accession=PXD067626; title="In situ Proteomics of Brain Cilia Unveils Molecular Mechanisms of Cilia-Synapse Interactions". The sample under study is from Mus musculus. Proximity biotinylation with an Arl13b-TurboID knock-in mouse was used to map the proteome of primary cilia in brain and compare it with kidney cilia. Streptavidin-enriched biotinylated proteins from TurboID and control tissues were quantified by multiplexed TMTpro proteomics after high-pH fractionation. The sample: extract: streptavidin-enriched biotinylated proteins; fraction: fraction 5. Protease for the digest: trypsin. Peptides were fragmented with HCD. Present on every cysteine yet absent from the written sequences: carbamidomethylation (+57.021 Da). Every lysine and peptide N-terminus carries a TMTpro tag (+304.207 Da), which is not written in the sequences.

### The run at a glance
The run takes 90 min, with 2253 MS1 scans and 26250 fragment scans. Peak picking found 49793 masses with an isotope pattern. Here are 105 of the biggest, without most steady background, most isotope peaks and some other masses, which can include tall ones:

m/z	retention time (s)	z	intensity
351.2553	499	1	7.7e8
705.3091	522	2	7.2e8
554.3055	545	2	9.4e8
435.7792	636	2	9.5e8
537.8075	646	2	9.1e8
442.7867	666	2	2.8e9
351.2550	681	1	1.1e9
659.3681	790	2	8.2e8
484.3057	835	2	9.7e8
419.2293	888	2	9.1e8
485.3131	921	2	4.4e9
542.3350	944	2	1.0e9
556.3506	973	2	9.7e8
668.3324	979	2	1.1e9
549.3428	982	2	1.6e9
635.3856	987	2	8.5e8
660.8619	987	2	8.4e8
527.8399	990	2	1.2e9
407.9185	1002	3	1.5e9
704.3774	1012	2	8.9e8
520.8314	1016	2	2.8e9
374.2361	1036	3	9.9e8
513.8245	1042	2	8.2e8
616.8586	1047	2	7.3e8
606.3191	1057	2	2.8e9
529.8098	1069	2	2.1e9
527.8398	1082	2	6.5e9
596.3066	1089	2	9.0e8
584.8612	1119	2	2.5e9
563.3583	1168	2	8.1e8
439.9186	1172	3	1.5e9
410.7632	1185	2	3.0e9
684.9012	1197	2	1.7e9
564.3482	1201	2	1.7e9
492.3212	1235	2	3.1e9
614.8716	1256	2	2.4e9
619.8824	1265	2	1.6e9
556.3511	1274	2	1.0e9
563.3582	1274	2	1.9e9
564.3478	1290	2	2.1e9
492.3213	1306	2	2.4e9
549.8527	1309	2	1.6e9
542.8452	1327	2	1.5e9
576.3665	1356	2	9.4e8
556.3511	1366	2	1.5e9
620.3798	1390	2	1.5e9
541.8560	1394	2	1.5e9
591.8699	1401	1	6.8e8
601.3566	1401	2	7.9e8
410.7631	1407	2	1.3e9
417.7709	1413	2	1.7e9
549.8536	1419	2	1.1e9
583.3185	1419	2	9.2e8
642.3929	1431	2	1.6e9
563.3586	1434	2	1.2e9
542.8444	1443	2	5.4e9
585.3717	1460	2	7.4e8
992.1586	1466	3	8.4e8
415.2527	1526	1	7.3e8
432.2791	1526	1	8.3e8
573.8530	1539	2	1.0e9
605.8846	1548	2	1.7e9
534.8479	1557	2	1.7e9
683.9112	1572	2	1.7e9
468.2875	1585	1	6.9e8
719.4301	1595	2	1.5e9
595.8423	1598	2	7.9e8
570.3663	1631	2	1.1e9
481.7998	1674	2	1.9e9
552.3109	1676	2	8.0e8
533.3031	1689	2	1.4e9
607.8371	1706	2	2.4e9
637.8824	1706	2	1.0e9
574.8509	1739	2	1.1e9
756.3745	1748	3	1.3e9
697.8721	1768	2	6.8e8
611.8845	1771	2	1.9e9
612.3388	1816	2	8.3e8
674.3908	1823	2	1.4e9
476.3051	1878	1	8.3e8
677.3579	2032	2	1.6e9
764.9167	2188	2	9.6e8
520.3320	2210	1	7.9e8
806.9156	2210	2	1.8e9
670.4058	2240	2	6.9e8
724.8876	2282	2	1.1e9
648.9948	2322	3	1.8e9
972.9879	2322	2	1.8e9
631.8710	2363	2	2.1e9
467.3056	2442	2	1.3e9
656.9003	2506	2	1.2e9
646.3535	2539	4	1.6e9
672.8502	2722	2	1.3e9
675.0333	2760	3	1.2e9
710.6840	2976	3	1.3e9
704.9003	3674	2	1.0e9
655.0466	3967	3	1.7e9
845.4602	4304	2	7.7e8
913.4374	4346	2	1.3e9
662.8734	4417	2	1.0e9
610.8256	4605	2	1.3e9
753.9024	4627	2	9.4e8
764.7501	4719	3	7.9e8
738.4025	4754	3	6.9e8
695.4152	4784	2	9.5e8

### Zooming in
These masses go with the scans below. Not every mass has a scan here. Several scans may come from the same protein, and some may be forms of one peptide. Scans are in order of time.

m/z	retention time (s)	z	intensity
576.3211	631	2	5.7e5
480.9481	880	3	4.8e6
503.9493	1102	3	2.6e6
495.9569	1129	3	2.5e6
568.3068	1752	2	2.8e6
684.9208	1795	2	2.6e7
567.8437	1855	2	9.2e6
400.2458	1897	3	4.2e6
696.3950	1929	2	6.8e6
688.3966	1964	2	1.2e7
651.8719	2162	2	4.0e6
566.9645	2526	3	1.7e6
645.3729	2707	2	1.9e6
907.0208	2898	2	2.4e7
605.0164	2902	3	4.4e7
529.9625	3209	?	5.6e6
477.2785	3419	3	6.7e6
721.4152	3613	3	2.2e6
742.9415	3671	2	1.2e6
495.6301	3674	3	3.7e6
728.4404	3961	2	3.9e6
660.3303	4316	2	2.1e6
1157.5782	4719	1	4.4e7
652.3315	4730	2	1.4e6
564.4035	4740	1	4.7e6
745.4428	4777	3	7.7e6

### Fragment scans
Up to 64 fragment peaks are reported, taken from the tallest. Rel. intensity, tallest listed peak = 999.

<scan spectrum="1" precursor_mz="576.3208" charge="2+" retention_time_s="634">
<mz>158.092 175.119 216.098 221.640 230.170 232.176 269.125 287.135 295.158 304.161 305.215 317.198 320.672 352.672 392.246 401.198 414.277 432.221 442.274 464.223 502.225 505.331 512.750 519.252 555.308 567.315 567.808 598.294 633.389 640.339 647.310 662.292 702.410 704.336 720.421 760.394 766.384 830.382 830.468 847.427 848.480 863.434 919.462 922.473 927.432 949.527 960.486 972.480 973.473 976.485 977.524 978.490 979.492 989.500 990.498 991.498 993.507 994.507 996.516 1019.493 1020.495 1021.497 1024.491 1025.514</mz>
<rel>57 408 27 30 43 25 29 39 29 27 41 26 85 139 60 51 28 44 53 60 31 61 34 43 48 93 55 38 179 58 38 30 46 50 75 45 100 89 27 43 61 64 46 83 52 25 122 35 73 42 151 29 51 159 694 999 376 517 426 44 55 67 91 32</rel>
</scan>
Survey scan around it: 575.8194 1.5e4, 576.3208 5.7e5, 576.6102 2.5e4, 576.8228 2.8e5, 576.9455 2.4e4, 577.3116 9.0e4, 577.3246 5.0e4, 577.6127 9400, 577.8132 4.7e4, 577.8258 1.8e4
ID: SLQSQER, probability 99%
Protein: Endonuclease domain-containing 1 protein (Endod1, Q8C522)
Fragment annotation: [(158.092, "y1-NH3"), (175.119, "y1"), (287.135, "y2-NH3"), (304.161, "y2"), (305.215, "tag ion"), (392.246, "b1"), (432.221, "y3"), (502.225, "y4-NH3"), (505.331, "b2"), (519.252, "y4"), (567.315, "precursor-H2O++"), (567.808, "precursor-NH3++"), (633.389, "b3"), (647.310, "y5"), (702.410, "b4-H2O"), (720.421, "b4"), (760.394, "y6"), (830.468, "b5-H2O"), (848.480, "b5"), (949.527, "a6"), (960.486, "b6-NH3"), (977.524, "b6")]

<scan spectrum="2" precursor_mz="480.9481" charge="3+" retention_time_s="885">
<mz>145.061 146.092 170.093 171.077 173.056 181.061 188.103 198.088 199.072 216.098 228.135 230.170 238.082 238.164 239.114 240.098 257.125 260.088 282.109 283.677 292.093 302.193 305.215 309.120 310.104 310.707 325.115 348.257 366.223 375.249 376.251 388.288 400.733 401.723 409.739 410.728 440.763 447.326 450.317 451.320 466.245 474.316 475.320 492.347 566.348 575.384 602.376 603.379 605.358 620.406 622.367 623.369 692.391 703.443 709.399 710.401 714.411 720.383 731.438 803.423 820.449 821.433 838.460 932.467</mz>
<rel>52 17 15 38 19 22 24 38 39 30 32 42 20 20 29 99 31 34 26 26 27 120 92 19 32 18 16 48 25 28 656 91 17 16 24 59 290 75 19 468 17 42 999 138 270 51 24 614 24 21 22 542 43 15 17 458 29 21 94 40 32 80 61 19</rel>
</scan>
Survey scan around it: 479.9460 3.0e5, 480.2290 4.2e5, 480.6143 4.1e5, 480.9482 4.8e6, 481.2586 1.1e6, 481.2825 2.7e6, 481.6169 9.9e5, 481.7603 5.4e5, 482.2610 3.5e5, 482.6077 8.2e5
ID: AVQQSGDK, probability 99%
Protein: UPF0729 protein C18orf32 homolog (Q91WE4)
Fragment annotation: [(145.061, "internal SG"), (173.056, "internal GD"), (188.103, "internal QS-CO"), (198.088, "internal QS-H2O"), (216.098, "internal QS"), (228.135, "internal VQ"), (257.125, "internal QQ"), (260.088, "internal SGD"), (283.677, "y2++"), (305.215, "tag ion"), (348.257, "a1"), (376.251, "b1"), (410.728, "y5-H2O++"), (447.326, "a2"), (451.320, "y1"), (475.320, "b2"), (566.348, "y2"), (575.384, "a3"), (603.379, "b3"), (605.358, "y3-H2O"), (623.369, "y3"), (692.391, "y4-H2O"), (703.443, "a4"), (710.401, "y4"), (714.411, "b4-NH3"), (731.438, "b4"), (820.449, "y5-H2O"), (821.433, "y5-NH3"), (838.460, "y5")]

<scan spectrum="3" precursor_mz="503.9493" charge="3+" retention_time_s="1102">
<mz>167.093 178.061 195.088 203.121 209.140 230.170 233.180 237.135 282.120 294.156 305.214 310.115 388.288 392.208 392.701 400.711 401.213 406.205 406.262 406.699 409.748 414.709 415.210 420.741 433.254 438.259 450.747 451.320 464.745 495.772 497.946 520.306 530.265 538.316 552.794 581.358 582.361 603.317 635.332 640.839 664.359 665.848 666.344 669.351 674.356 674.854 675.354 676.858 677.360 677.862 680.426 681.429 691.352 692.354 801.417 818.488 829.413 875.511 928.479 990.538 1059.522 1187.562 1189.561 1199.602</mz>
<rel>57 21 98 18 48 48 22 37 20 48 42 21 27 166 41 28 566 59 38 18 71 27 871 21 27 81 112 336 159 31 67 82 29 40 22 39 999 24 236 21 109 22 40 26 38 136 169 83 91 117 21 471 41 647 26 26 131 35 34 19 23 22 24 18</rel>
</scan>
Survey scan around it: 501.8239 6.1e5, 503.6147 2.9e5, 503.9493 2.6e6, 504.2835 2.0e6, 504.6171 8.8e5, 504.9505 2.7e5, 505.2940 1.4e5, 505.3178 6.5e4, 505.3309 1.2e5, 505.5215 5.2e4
ID: TNN[Deamidated]GHVMK, probability 99%
Protein: Inactive dipeptidyl peptidase 10 (Dpp10, Q6NXK7)
Fragment annotation: [(167.093, "internal GH-CO"), (195.088, "internal GH"), (209.140, "internal HV-CO"), (237.135, "internal HV"), (294.156, "internal GHV"), (305.214, "tag ion"), (310.115, "internal N[Deamidated]GH"), (406.205, "b5-H2O++"), (406.262, "b1"), (406.699, "b5-NH3++"), (409.748, "y4++"), (415.210, "b5++"), (438.259, "y5++"), (451.320, "y1"), (464.745, "b6++"), (495.772, "y6++"), (497.946, "precursor-H2O+++"), (520.306, "b2"), (530.265, "b7++"), (552.794, "y7++"), (582.361, "y2"), (635.332, "b3"), (664.359, "a4"), (681.429, "y3"), (692.354, "b4"), (801.417, "a5"), (818.488, "y4"), (829.413, "b5"), (875.511, "y5"), (928.479, "b6"), (990.538, "y6"), (1059.522, "b7")]

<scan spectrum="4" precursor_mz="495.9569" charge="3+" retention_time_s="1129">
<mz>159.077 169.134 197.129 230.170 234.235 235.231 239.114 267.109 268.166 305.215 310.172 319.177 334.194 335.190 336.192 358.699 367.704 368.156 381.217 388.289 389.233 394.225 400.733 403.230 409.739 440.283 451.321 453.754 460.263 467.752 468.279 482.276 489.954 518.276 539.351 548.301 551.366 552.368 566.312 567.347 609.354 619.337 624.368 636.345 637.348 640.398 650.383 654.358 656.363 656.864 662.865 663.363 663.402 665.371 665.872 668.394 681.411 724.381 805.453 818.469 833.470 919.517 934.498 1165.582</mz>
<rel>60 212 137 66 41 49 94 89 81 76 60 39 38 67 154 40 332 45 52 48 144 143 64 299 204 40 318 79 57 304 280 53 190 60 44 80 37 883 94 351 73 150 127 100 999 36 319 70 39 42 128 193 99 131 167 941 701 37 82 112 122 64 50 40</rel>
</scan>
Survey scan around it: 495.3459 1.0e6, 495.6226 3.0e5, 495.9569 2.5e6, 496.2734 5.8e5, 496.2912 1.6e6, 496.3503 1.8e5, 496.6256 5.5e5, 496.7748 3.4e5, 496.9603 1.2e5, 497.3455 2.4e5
ID: YVTHETK, probability 99%
Protein: Dynein light chain 1, cytoplasmic (Dynll1, P63168) (or a close relative)
Fragment annotation: [(239.114, "internal TH"), (267.109, "internal HE"), (305.215, "tag ion"), (368.156, "internal THE"), (394.225, "b4-H2O++"), (400.733, "y4-H2O++"), (403.230, "b4++"), (409.739, "y4++"), (440.283, "a1"), (451.321, "y1"), (460.263, "y5++"), (467.752, "b5++"), (468.279, "b1"), (489.954, "precursor-H2O+++"), (518.276, "b6++"), (539.351, "a2"), (552.368, "y2"), (567.347, "b2"), (640.398, "a3"), (650.383, "b3-H2O"), (663.402, "y3-H2O"), (668.394, "b3"), (681.411, "y3"), (805.453, "b4"), (818.469, "y4"), (919.517, "y5"), (934.498, "b5")]

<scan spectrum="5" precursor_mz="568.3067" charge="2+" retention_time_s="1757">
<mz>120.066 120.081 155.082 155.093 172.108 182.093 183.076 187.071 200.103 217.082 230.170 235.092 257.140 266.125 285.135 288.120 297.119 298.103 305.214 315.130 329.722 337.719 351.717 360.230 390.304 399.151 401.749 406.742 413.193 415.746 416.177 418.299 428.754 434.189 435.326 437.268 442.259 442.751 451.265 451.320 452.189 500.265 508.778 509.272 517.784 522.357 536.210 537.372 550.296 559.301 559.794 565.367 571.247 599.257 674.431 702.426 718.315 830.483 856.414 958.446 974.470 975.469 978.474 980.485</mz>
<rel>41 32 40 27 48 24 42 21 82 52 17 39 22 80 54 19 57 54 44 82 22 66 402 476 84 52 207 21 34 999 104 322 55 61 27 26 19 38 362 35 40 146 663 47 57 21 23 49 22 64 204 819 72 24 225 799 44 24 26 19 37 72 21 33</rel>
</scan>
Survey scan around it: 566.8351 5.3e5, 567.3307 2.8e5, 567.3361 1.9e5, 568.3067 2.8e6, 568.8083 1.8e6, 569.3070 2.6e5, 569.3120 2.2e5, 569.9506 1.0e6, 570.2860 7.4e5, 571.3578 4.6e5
ID: IFHQADT, probability 98%
Protein: Long-chain-fatty-acid--CoA ligase 6 (Acsl6, Q91WC3)
Fragment annotation: [(120.066, "y1"), (120.081, "immonium F"), (172.108, "internal QA-CO"), (187.071, "internal AD"), (200.103, "internal QA"), (217.082, "y2-H2O"), (235.092, "y2"), (257.140, "internal FH-CO"), (266.125, "internal HQ"), (285.135, "internal FH"), (288.120, "y3-H2O"), (305.214, "tag ion"), (315.130, "internal QAD"), (390.304, "a1"), (406.742, "b4-H2O++"), (413.193, "internal FHQ"), (415.746, "b4++"), (416.177, "y4-H2O"), (418.299, "b1"), (434.189, "y4"), (442.259, "b5-H2O++"), (442.751, "b5-NH3++"), (451.265, "b5++"), (452.189, "internal HQAD"), (500.265, "b6-NH3++"), (508.778, "b6++"), (537.372, "a2"), (559.301, "precursor-H2O++"), (559.794, "precursor-NH3++"), (565.367, "b2"), (571.247, "y5"), (674.431, "a3"), (702.426, "b3"), (718.315, "y6"), (830.483, "b4")]

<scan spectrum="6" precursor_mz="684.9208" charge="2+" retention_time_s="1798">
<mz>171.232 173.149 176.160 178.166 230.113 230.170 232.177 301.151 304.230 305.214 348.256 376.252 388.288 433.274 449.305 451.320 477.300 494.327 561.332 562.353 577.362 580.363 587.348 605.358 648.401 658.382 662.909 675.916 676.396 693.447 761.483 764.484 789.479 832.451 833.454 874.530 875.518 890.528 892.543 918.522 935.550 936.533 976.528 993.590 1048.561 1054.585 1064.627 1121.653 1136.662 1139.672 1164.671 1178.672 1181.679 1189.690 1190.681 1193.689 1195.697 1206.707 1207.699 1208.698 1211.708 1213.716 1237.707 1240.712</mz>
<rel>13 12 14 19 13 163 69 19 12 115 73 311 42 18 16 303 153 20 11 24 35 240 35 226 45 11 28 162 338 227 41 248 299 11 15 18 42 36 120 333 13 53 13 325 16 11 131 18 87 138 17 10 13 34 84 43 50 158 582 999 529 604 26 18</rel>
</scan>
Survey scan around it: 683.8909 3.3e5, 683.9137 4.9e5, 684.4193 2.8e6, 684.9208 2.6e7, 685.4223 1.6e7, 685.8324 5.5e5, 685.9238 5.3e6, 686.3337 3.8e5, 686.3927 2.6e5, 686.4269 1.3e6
ID: ATQALEK, probability 99%
Protein: Dynein light chain 1, cytoplasmic (Dynll1, P63168)
Fragment annotation: [(230.113, "internal TQ"), (301.151, "internal TQA"), (305.214, "tag ion"), (348.256, "a1"), (376.252, "b1"), (449.305, "a2"), (451.320, "y1"), (477.300, "b2"), (562.353, "y2-H2O"), (577.362, "a3"), (580.363, "y2"), (587.348, "b3-H2O"), (605.358, "b3"), (648.401, "a4"), (658.382, "b4-H2O"), (675.916, "precursor-H2O++"), (676.396, "b4"), (693.447, "y3"), (761.483, "a5"), (764.484, "y4"), (789.479, "b5"), (874.530, "y5-H2O"), (875.518, "y5-NH3"), (890.528, "a6"), (892.543, "y5"), (918.522, "b6"), (993.590, "y6")]

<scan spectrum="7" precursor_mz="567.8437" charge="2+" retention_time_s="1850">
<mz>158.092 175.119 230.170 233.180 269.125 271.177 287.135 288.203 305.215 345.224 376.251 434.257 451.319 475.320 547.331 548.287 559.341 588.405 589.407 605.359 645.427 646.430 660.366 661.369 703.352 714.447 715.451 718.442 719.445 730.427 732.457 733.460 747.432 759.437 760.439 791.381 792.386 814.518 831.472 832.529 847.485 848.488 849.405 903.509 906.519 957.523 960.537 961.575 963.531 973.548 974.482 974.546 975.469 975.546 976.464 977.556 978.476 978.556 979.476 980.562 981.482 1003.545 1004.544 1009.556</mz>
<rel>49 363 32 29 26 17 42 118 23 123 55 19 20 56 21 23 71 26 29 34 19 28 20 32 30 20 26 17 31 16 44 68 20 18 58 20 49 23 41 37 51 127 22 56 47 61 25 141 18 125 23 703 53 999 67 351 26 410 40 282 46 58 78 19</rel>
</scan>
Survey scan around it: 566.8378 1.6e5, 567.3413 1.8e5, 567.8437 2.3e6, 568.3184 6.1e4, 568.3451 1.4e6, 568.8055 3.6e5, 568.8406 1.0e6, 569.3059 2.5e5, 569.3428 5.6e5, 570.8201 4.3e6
ID: AVLGSVER, probability 90%
Protein: Threonine--tRNA ligase, mitochondrial (Tars2, Q3UQ84)
Fragment annotation: [(158.092, "y1-NH3"), (175.119, "y1"), (287.135, "y2-NH3"), (305.215, "tag ion"), (376.251, "b1"), (475.320, "b2"), (588.405, "b3"), (645.427, "b4"), (660.366, "y6"), (714.447, "b5-H2O"), (732.457, "b5"), (759.437, "y7")]

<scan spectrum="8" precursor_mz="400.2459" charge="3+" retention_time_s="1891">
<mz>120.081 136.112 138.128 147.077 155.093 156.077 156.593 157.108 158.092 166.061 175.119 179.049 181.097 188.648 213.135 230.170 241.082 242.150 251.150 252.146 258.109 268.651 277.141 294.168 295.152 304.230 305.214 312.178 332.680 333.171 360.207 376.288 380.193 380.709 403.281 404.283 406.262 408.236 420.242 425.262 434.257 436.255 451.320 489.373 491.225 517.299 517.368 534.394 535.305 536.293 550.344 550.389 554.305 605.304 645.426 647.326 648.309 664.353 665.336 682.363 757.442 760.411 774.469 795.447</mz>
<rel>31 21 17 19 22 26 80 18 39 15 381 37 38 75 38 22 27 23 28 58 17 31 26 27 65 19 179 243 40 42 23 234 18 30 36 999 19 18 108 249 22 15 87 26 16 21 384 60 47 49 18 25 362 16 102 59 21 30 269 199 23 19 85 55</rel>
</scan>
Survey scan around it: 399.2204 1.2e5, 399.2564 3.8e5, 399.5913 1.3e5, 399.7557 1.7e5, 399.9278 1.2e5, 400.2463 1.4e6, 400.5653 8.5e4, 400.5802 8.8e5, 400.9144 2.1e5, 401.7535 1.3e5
ID: VLQEIHR, probability 95%
Protein: Inactive dipeptidyl peptidase 10 (Dpp10, Q6NXK7)
Fragment annotation: [(156.593, "y2++"), (157.108, "y1-H2O"), (158.092, "y1-NH3"), (175.119, "y1"), (213.135, "y3++"), (242.150, "internal LQ"), (251.150, "internal IH"), (258.109, "internal QE"), (268.651, "y4-H2O++"), (294.168, "y2-H2O"), (295.152, "y2-NH3"), (305.214, "tag ion"), (312.178, "y2"), (332.680, "y5-H2O++"), (333.171, "y5-NH3++"), (376.288, "a1"), (380.193, "internal EIH"), (404.283, "b1"), (408.236, "y3-NH3"), (425.262, "y3"), (489.373, "a2"), (517.368, "b2"), (536.293, "y4-H2O"), (554.305, "y4"), (645.426, "b3"), (664.353, "y5-H2O"), (665.336, "y5-NH3"), (682.363, "y5"), (757.442, "b4-NH3"), (774.469, "b4"), (795.447, "y6")]

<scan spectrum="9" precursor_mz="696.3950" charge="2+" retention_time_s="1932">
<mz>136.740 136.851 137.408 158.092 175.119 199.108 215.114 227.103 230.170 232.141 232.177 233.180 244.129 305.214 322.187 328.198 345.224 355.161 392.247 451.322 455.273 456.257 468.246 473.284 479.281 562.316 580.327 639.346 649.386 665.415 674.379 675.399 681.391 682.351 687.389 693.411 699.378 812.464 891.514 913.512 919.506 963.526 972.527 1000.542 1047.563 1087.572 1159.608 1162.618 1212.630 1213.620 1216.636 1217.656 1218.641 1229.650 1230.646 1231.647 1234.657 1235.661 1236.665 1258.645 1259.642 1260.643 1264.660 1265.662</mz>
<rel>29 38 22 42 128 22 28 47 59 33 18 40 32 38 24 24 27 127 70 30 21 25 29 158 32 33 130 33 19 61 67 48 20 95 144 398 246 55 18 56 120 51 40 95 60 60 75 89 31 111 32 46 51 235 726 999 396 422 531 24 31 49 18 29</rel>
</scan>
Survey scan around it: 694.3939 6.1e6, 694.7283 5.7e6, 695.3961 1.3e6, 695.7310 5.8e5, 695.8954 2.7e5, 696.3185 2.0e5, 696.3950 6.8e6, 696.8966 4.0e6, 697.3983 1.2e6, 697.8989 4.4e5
ID: SSTIPEQLGR, probability 99%
Protein: Probable phospholipid-transporting ATPase IIA (Atp9a, O70228)
Fragment annotation: [(158.092, "y1-NH3"), (175.119, "y1"), (215.114, "y2-NH3"), (232.141, "y2"), (305.214, "tag ion"), (328.198, "y3-NH3"), (345.224, "y3"), (355.161, "internal PEQ"), (392.247, "b1"), (455.273, "y4-H2O"), (456.257, "y4-NH3"), (468.246, "internal IPEQ"), (473.284, "y4"), (479.281, "b2"), (562.316, "b3-H2O"), (580.327, "b3"), (665.415, "a4"), (675.399, "b4-H2O"), (682.351, "y6-NH3"), (687.389, "precursor-H2O++"), (693.411, "b4"), (699.378, "y6"), (812.464, "y7"), (891.514, "a6"), (913.512, "y8"), (919.506, "b6"), (1000.542, "y9"), (1047.563, "b7")]

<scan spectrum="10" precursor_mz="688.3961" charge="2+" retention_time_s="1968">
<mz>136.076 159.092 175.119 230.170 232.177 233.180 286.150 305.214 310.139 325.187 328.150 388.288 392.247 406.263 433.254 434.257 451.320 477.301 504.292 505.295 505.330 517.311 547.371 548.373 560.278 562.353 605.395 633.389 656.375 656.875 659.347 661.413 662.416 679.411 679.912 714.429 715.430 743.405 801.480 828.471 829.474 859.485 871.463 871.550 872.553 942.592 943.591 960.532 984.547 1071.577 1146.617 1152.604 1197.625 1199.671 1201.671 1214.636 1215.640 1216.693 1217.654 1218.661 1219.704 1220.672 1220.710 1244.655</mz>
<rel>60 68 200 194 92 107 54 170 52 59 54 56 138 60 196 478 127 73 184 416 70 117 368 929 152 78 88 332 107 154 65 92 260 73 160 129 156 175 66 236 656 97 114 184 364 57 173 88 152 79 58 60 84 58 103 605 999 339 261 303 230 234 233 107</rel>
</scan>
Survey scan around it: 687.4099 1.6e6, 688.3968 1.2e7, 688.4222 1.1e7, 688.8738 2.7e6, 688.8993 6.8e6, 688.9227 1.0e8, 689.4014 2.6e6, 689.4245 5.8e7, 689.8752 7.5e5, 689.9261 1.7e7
ID: SLGAPETLQR, probability 90%
Protein: Threonine--tRNA ligase, mitochondrial (Tars2, Q3UQ84)
Fragment annotation: [(175.119, "y1"), (286.150, "y2-NH3"), (305.214, "tag ion"), (392.247, "b1"), (505.330, "b2"), (517.311, "y4"), (562.353, "b3"), (605.395, "a4"), (633.389, "b4"), (743.405, "y6"), (859.485, "b6"), (871.463, "y8"), (960.532, "b7"), (984.547, "y9"), (1201.671, "b9")]

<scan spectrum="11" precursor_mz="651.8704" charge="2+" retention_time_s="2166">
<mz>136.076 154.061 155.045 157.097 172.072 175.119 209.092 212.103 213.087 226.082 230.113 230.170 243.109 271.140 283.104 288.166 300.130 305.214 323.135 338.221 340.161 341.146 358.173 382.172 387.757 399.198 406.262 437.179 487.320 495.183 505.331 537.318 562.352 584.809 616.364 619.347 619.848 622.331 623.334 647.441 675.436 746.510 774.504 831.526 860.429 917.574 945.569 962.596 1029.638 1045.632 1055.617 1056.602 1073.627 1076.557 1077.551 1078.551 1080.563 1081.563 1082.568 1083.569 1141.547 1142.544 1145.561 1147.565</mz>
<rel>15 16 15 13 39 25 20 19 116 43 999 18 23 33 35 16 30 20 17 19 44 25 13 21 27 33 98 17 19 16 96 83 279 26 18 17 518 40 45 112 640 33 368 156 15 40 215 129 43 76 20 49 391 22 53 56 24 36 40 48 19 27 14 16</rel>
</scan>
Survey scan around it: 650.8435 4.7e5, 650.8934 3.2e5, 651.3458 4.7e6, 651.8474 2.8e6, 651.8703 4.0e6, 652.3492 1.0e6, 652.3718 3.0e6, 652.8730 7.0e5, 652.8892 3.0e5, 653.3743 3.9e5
ID: TVGIVGNQPN, probability 99%
Protein: Propionyl-CoA carboxylase beta chain, mitochondrial (Pccb, Q99MN9)
Fragment annotation: [(157.097, "internal VG"), (172.072, "internal GN"), (212.103, "y2-H2O"), (213.087, "y2-NH3"), (230.113, "y2"), (243.109, "internal NQ"), (271.140, "internal VGN"), (300.130, "internal GNQ"), (305.214, "tag ion"), (340.161, "y3-H2O"), (341.146, "y3-NH3"), (358.173, "y3"), (399.198, "internal VGNQ"), (406.262, "b1"), (487.320, "b2-H2O"), (505.331, "b2"), (562.352, "b3"), (647.441, "a4"), (675.436, "b4"), (746.510, "a5"), (774.504, "b5"), (831.526, "b6"), (917.574, "a7"), (945.569, "b7"), (1045.632, "a8"), (1055.617, "b8-H2O"), (1056.602, "b8-NH3"), (1073.627, "b8")]

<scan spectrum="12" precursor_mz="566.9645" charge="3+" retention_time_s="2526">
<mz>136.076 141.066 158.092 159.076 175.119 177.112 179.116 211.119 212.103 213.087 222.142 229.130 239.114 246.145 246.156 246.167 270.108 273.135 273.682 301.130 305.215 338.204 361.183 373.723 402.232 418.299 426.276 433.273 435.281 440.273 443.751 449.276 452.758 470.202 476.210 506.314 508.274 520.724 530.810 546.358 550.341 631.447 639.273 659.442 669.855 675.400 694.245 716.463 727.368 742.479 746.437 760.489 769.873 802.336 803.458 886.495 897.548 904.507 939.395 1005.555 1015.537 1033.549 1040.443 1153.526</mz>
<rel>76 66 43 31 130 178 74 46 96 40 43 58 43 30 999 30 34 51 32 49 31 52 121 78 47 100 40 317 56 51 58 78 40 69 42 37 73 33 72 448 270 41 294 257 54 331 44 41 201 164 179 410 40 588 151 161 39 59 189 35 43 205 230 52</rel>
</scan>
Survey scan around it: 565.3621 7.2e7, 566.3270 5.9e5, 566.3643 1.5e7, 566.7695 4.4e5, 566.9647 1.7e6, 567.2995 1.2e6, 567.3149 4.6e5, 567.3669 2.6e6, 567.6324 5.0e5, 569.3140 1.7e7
ID: QLLTHYYDDAR, probability 99%
Protein: Long-chain-fatty-acid--CoA ligase 6 (Acsl6, Q91WC3)
Fragment annotation: [(136.076, "immonium Y"), (158.092, "y1-NH3"), (175.119, "y1"), (211.119, "internal TH-CO"), (229.130, "y2-NH3"), (239.114, "internal TH"), (246.156, "y2"), (273.135, "internal HY-CO"), (301.130, "internal HY"), (305.215, "tag ion"), (361.183, "y3"), (433.273, "b1"), (440.273, "b5-H2O++"), (449.276, "b5++"), (470.202, "y7++"), (476.210, "y4"), (520.724, "y8++"), (530.810, "b6++"), (546.358, "b2"), (631.447, "a3"), (639.273, "y5"), (659.442, "b3"), (669.855, "b8++"), (727.368, "b9++"), (742.479, "b4-H2O"), (760.489, "b4"), (802.336, "y6"), (897.548, "b5"), (939.395, "y7"), (1040.443, "y8"), (1153.526, "y9")]

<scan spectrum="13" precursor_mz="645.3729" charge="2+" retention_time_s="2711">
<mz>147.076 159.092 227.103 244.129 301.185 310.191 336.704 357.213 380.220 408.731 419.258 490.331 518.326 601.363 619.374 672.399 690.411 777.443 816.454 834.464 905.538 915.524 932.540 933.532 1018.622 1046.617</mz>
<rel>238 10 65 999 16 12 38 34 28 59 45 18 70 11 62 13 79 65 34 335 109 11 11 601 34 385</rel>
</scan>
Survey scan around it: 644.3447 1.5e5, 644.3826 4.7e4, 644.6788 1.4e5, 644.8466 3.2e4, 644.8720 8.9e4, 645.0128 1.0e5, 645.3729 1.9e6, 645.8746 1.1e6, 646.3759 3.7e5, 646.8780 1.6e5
ID: NVTASGVIPQ, probability 99%
Protein: Propionyl-CoA carboxylase beta chain, mitochondrial (Pccb, Q99MN9)
Fragment annotation: [(147.076, "y1"), (227.103, "y2-NH3"), (244.129, "y2"), (357.213, "y3"), (419.258, "b1"), (490.331, "a2"), (518.326, "b2"), (601.363, "b3-H2O"), (619.374, "b3"), (672.399, "b4-H2O"), (690.411, "b4"), (777.443, "b5"), (816.454, "b6-H2O"), (834.464, "b6"), (905.538, "a7"), (915.524, "b7-H2O"), (933.532, "b7"), (1018.622, "a8"), (1046.617, "b8")]

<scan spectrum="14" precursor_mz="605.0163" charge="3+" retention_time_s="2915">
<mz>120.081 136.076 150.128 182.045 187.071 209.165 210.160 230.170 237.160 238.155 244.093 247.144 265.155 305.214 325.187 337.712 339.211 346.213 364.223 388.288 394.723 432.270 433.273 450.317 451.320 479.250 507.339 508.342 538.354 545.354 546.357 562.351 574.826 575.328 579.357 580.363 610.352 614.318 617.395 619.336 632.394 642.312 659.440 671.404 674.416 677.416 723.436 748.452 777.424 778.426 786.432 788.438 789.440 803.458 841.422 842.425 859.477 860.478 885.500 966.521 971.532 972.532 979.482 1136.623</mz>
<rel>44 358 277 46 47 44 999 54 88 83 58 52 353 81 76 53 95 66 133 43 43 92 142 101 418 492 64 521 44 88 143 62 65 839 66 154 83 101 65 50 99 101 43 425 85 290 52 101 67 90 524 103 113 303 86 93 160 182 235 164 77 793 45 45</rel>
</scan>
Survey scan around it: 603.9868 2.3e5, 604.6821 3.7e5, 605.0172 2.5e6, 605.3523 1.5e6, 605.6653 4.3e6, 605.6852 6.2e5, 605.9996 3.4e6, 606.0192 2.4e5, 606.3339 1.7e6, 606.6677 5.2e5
ID: LAQGEYVAPEK, probability 98%
Protein: Long-chain-fatty-acid--CoA ligase 6 (Acsl6, Q91WC3)
Fragment annotation: [(136.076, "immonium Y"), (305.214, "tag ion"), (339.211, "y3++"), (451.320, "y1"), (562.351, "y2-H2O"), (580.363, "y2"), (617.395, "b3"), (674.416, "b4"), (677.416, "y3"), (748.452, "y4"), (786.432, "b5-NH3"), (803.458, "b5"), (966.521, "b6"), (1136.623, "b8")]

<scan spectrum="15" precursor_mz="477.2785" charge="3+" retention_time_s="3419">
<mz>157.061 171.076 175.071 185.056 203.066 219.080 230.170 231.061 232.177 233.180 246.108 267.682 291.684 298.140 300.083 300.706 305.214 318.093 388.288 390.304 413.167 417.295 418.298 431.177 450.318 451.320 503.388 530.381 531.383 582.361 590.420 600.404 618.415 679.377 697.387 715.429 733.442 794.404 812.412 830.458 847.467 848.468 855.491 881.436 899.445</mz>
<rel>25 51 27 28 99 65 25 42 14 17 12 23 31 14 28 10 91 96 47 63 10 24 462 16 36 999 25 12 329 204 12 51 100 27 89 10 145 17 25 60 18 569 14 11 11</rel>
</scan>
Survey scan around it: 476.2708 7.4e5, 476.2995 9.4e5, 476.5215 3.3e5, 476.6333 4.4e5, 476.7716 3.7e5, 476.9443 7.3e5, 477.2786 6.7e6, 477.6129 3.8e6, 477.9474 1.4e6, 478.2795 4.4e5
ID: LLSDDMK, probability 99%
Protein: Long-chain-fatty-acid--CoA ligase 6 (Acsl6, Q91WC3)
Fragment annotation: [(175.071, "internal SD-CO"), (185.056, "internal SD-H2O"), (203.066, "internal SD"), (231.061, "internal DD"), (291.684, "y2++"), (300.083, "internal SDD-H2O"), (305.214, "tag ion"), (318.093, "internal SDD"), (390.304, "a1"), (418.298, "b1"), (431.177, "internal LSDD"), (451.320, "y1"), (503.388, "a2"), (531.383, "b2"), (582.361, "y2"), (590.420, "a3"), (600.404, "b3-H2O"), (618.415, "b3"), (679.377, "y3-H2O"), (697.387, "y3"), (715.429, "b4-H2O"), (733.442, "b4"), (794.404, "y4-H2O"), (812.412, "y4"), (830.458, "b5-H2O"), (848.468, "b5"), (881.436, "y5-H2O"), (899.445, "y5")]

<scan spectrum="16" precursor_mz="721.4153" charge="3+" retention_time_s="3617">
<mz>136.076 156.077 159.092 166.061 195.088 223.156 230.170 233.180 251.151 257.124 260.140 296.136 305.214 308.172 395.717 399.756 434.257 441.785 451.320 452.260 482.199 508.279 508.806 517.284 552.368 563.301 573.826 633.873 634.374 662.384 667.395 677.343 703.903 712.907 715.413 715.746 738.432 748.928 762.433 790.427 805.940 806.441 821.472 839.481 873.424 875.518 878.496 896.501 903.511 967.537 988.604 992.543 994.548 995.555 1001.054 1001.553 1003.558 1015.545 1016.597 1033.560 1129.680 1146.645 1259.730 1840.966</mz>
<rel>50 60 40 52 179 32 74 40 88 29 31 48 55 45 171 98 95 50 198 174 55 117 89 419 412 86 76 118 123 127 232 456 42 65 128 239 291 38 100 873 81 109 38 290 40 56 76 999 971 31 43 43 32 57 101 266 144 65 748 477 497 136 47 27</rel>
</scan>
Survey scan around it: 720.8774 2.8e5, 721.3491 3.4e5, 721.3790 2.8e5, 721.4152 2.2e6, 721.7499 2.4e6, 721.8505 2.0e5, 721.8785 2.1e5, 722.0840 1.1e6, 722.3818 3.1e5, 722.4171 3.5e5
ID: EENLLIIHGTADTK, probability 99%
Protein: Inactive dipeptidyl peptidase 10 (Dpp10, Q6NXK7)
Fragment annotation: [(195.088, "internal HG"), (223.156, "internal IH-CO"), (251.151, "internal IH"), (296.136, "internal HGT"), (305.214, "tag ion"), (308.172, "internal IHG"), (434.257, "b1"), (451.320, "y1"), (508.279, "y7-H2O++"), (517.284, "y7++"), (552.368, "y2"), (563.301, "b2"), (573.826, "y8++"), (633.873, "b8++"), (634.374, "b8++ M+1"), (662.384, "b9++"), (667.395, "y3"), (677.343, "b3"), (703.903, "b10-H2O++"), (712.907, "b10++"), (715.413, "precursor-H2O+++"), (715.746, "precursor-NH3+++"), (738.432, "y4"), (762.433, "a4"), (790.427, "b4"), (805.940, "b12++"), (806.441, "b12++ M+1"), (821.472, "y5-H2O"), (839.481, "y5"), (875.518, "a5"), (878.496, "y6-H2O"), (896.501, "y6"), (903.511, "b5"), (988.604, "a6"), (1015.545, "y7-H2O"), (1016.597, "b6"), (1033.560, "y7"), (1129.680, "b7"), (1146.645, "y8"), (1259.730, "y9")]

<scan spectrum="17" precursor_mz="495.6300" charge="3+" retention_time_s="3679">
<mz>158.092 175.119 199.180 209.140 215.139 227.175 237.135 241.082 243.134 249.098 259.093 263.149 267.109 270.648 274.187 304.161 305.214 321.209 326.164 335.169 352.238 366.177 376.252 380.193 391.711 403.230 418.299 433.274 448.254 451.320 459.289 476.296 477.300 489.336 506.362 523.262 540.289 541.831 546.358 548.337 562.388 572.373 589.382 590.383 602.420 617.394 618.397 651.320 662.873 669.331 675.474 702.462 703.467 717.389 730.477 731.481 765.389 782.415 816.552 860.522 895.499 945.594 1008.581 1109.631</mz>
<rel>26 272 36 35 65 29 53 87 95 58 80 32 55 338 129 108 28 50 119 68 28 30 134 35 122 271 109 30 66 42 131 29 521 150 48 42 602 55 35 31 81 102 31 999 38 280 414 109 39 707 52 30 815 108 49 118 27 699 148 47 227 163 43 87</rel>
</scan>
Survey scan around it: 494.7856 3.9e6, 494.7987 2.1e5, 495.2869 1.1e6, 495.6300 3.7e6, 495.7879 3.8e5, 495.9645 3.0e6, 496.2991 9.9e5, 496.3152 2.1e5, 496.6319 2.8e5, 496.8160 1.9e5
ID: ATLLLEHVER, probability 99%
Protein: Long-chain-fatty-acid--CoA ligase 6 (Acsl6, Q91WC3)
Fragment annotation: [(158.092, "y1-NH3"), (175.119, "y1"), (199.180, "internal LL-CO"), (209.140, "internal HV-CO"), (215.139, "internal TL"), (227.175, "internal LL"), (237.135, "internal HV"), (243.134, "internal LE"), (249.098, "internal EH-H2O"), (267.109, "internal EH"), (270.648, "y4++"), (304.161, "y2"), (305.214, "tag ion"), (326.164, "y5-H2O++"), (335.169, "y5++"), (366.177, "internal EHV"), (376.252, "b1"), (380.193, "internal LEH"), (391.711, "y6++"), (403.230, "y3"), (448.254, "y7++"), (459.289, "b2-H2O"), (477.300, "b2"), (523.262, "y4-NH3"), (540.289, "y4"), (541.831, "b7++"), (562.388, "a3"), (572.373, "b3-H2O"), (590.383, "b3"), (651.320, "y5-H2O"), (669.331, "y5"), (675.474, "a4"), (703.467, "b4"), (765.389, "y6-NH3"), (782.415, "y6"), (816.552, "b5"), (895.499, "y7"), (945.594, "b6"), (1008.581, "y8"), (1109.631, "y9")]

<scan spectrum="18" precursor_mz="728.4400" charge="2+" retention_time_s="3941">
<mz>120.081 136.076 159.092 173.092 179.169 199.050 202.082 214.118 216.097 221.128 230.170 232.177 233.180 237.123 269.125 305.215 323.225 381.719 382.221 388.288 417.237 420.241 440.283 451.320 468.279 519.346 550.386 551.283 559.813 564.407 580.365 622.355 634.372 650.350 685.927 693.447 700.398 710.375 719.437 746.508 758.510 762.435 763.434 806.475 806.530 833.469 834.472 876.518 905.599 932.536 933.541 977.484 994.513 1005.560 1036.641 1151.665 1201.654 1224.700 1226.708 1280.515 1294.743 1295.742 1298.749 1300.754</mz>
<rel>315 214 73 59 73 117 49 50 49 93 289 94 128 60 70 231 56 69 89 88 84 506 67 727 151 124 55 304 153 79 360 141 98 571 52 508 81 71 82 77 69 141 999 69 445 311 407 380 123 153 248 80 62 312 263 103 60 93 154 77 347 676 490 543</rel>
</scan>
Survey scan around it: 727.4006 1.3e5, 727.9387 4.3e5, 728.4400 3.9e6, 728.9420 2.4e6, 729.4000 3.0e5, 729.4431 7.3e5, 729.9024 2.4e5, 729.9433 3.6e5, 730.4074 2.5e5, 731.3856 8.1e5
ID: DMVILEK, probability 99%
Protein: Mitochondrial calcium uniporter regulator 1 (Mcur1, Q9CXD6) (or a close relative)
Fragment annotation: [(305.215, "tag ion"), (420.241, "b1"), (451.320, "y1"), (551.283, "b2"), (580.365, "y2"), (622.355, "a3"), (650.350, "b3"), (693.447, "y3"), (719.437, "precursor-H2O++"), (763.434, "b4"), (806.530, "y4"), (876.518, "b5"), (905.599, "y5"), (1005.560, "b6"), (1036.641, "y6")]

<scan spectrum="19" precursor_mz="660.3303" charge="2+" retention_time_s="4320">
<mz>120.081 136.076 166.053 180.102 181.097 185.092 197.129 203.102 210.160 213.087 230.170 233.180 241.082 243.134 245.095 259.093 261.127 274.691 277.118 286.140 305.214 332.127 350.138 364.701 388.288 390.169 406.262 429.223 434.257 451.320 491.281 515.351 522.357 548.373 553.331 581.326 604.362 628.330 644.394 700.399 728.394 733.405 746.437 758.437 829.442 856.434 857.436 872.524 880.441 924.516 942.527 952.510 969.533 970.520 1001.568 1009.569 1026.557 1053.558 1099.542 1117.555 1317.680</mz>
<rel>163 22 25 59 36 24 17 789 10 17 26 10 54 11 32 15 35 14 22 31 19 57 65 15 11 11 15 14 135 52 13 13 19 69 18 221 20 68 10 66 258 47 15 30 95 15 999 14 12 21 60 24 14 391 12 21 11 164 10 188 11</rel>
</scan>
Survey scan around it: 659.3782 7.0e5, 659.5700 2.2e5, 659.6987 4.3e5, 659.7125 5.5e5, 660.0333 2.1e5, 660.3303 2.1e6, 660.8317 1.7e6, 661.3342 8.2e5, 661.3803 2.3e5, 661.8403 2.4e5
ID: EFFEIM[Oxidation]PS, probability 99%
Protein: Propionyl-CoA carboxylase beta chain, mitochondrial (Pccb, Q99MN9)
Fragment annotation: [(120.081, "immonium F"), (185.092, "y2-H2O"), (203.102, "y2"), (243.134, "internal EI"), (245.095, "internal M[Oxidation]P"), (261.127, "internal IM[Oxidation]"), (277.118, "internal FE"), (286.140, "y3-CH4SO"), (305.214, "tag ion"), (332.127, "y3-H2O"), (350.138, "y3"), (390.169, "internal EIM[Oxidation]"), (406.262, "a1"), (434.257, "b1"), (553.331, "a2"), (581.326, "b2"), (628.330, "precursor-CH4SO++"), (700.399, "a3"), (728.394, "b3"), (829.442, "a4"), (857.436, "b4"), (942.527, "a5"), (952.510, "b5-H2O"), (970.520, "b5"), (1053.558, "b6-CH4SO"), (1099.542, "b6-H2O"), (1117.555, "b6")]

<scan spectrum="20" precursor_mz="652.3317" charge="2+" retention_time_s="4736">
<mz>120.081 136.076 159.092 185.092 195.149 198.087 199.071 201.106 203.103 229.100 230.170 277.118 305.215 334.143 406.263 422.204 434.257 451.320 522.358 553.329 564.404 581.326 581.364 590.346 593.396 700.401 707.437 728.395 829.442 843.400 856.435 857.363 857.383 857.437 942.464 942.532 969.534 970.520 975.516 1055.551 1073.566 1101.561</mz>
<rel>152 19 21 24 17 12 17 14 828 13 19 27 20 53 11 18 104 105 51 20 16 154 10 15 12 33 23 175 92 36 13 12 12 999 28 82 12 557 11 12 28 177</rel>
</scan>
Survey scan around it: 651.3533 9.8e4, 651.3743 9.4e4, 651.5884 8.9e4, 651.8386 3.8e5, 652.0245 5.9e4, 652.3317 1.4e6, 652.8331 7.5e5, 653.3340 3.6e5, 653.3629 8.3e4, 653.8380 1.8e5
Compared with scan 19, the neutral mass is about 16.00 Da lighter. Recurring here: scan 19's b1, b2, b3, b4, b5 and y2. Moved by the same mass: that scan's b6 to 1101.561, y3 to 334.143.
ID: EFFEIMPS, probability 99%
Protein: Propionyl-CoA carboxylase beta chain, mitochondrial (Pccb, Q99MN9)
Fragment annotation: [(120.081, "immonium F"), (185.092, "y2-H2O"), (201.106, "internal MP-CO"), (203.103, "y2"), (229.100, "internal MP"), (277.118, "internal FE"), (305.215, "tag ion"), (334.143, "y3"), (406.263, "a1"), (434.257, "b1"), (553.329, "a2"), (581.326, "b2"), (700.401, "a3"), (728.395, "b3"), (829.442, "a4"), (857.437, "b4"), (942.532, "a5"), (970.520, "b5"), (1073.566, "a6"), (1101.561, "b6")]

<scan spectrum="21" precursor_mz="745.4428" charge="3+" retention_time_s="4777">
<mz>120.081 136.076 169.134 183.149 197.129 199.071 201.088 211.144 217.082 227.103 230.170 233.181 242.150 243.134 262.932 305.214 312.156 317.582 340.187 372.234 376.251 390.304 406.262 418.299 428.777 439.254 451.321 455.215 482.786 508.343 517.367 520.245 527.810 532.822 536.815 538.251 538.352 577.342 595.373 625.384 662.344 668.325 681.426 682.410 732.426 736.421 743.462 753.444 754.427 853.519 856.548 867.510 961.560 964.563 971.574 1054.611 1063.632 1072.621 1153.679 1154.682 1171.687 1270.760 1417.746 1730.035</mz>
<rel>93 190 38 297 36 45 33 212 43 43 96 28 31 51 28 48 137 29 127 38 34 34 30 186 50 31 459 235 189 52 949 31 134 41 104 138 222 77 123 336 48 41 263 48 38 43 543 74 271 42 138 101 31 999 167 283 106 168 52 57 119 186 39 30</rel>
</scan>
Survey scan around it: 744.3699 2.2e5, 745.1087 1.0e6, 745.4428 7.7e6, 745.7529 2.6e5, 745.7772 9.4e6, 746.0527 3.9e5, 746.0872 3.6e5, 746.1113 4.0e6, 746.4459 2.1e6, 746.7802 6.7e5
ID: LVPELDTVVPLESSK, probability 99%
Protein: Propionyl-CoA carboxylase beta chain, mitochondrial (Pccb, Q99MN9)
Fragment annotation: [(169.134, "internal VP-CO"), (183.149, "internal PL-CO"), (197.129, "internal VP"), (199.071, "internal DT-H2O"), (211.144, "internal PL"), (217.082, "internal DT"), (227.103, "internal PE"), (243.134, "internal EL"), (305.214, "tag ion"), (340.187, "internal PEL"), (390.304, "a1"), (418.299, "b1"), (439.254, "internal VPEL"), (451.321, "y1"), (455.215, "internal PELD"), (482.786, "y6++"), (517.367, "b2"), (538.352, "y2"), (625.384, "y3"), (736.421, "y4-H2O"), (743.462, "b4"), (754.427, "y4"), (856.548, "b5"), (867.510, "y5"), (964.563, "y6"), (971.574, "b6"), (1054.611, "b7-H2O"), (1063.632, "y7"), (1072.621, "b7"), (1153.679, "b8-H2O"), (1154.682, "b8-H2O M+1"), (1171.687, "b8"), (1270.760, "b9")]

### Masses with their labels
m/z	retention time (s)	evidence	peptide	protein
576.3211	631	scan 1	SLQSQER	Endod1
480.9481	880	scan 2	AVQQSGDK	UPF0729 protein C18orf32 homolog (Q91WE4)
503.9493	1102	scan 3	TNN[Deamidated]GHVMK	Dpp10
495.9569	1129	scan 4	YVTHETK	Dynll1 (or a close relative)
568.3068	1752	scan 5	IFHQADT	Acsl6
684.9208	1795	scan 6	ATQALEK	Dynll1
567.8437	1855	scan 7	AVLGSVER	Tars2
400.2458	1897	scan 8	VLQEIHR	Dpp10
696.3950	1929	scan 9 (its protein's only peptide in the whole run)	SSTIPEQLGR	Atp9a (rests on one peptide)
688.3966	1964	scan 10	SLGAPETLQR	Tars2
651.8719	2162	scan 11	TVGIVGNQPN	Pccb
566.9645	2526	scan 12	QLLTHYYDDAR	Acsl6
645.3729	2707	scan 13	NVTASGVIPQ	Pccb
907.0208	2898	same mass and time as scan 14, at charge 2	LAQGEYVAPEK	Acsl6
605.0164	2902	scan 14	LAQGEYVAPEK	Acsl6
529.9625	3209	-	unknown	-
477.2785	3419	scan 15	LLSDDMK	Acsl6
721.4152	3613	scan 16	EENLLIIHGTADTK	Dpp10
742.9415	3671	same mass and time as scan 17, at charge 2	ATLLLEHVER	Acsl6
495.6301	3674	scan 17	ATLLLEHVER	Acsl6
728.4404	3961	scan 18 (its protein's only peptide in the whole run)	DMVILEK	Mcur1 (or a close relative) (rests on one peptide)
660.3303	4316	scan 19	EFFEIM[Oxidation]PS	Pccb
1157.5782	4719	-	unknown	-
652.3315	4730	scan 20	EFFEIMPS	Pccb
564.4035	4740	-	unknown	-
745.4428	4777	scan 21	LVPELDTVVPLESSK	Pccb

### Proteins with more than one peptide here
- Scans 3, 8 and 16: 3 peptides of Inactive dipeptidyl peptidase 10 (Dpp10, Q6NXK7). These scans cover residues 99-106, 612-618 and 717-730 of its 797 residues.
- Scans 4 and 6: 2 peptides of Dynein light chain 1, cytoplasmic (Dynll1, P63168). These scans cover residues 25-31 and 65-71 of its 89 residues. 1 of the peptides could also come from a close relative.
- Scans 5, 12, 14, 15 and 17: 5 peptides of Long-chain-fatty-acid--CoA ligase 6 (Acsl6, Q91WC3). These scans cover residues 80-90, 206-215, 350-356, 377-383 and 562-572 of its 697 residues.
- Scans 7 and 10: 2 peptides of Threonine--tRNA ligase, mitochondrial (Tars2, Q3UQ84). These scans cover residues 271-280 and 592-599 of its 723 residues.
- Scans 11, 13, 19, 20 and 21: 4 peptides of Propionyl-CoA carboxylase beta chain, mitochondrial (Pccb, Q99MN9). These scans cover residues 185-194, 300-314, 330-337 and 353-362 of its 541 residues.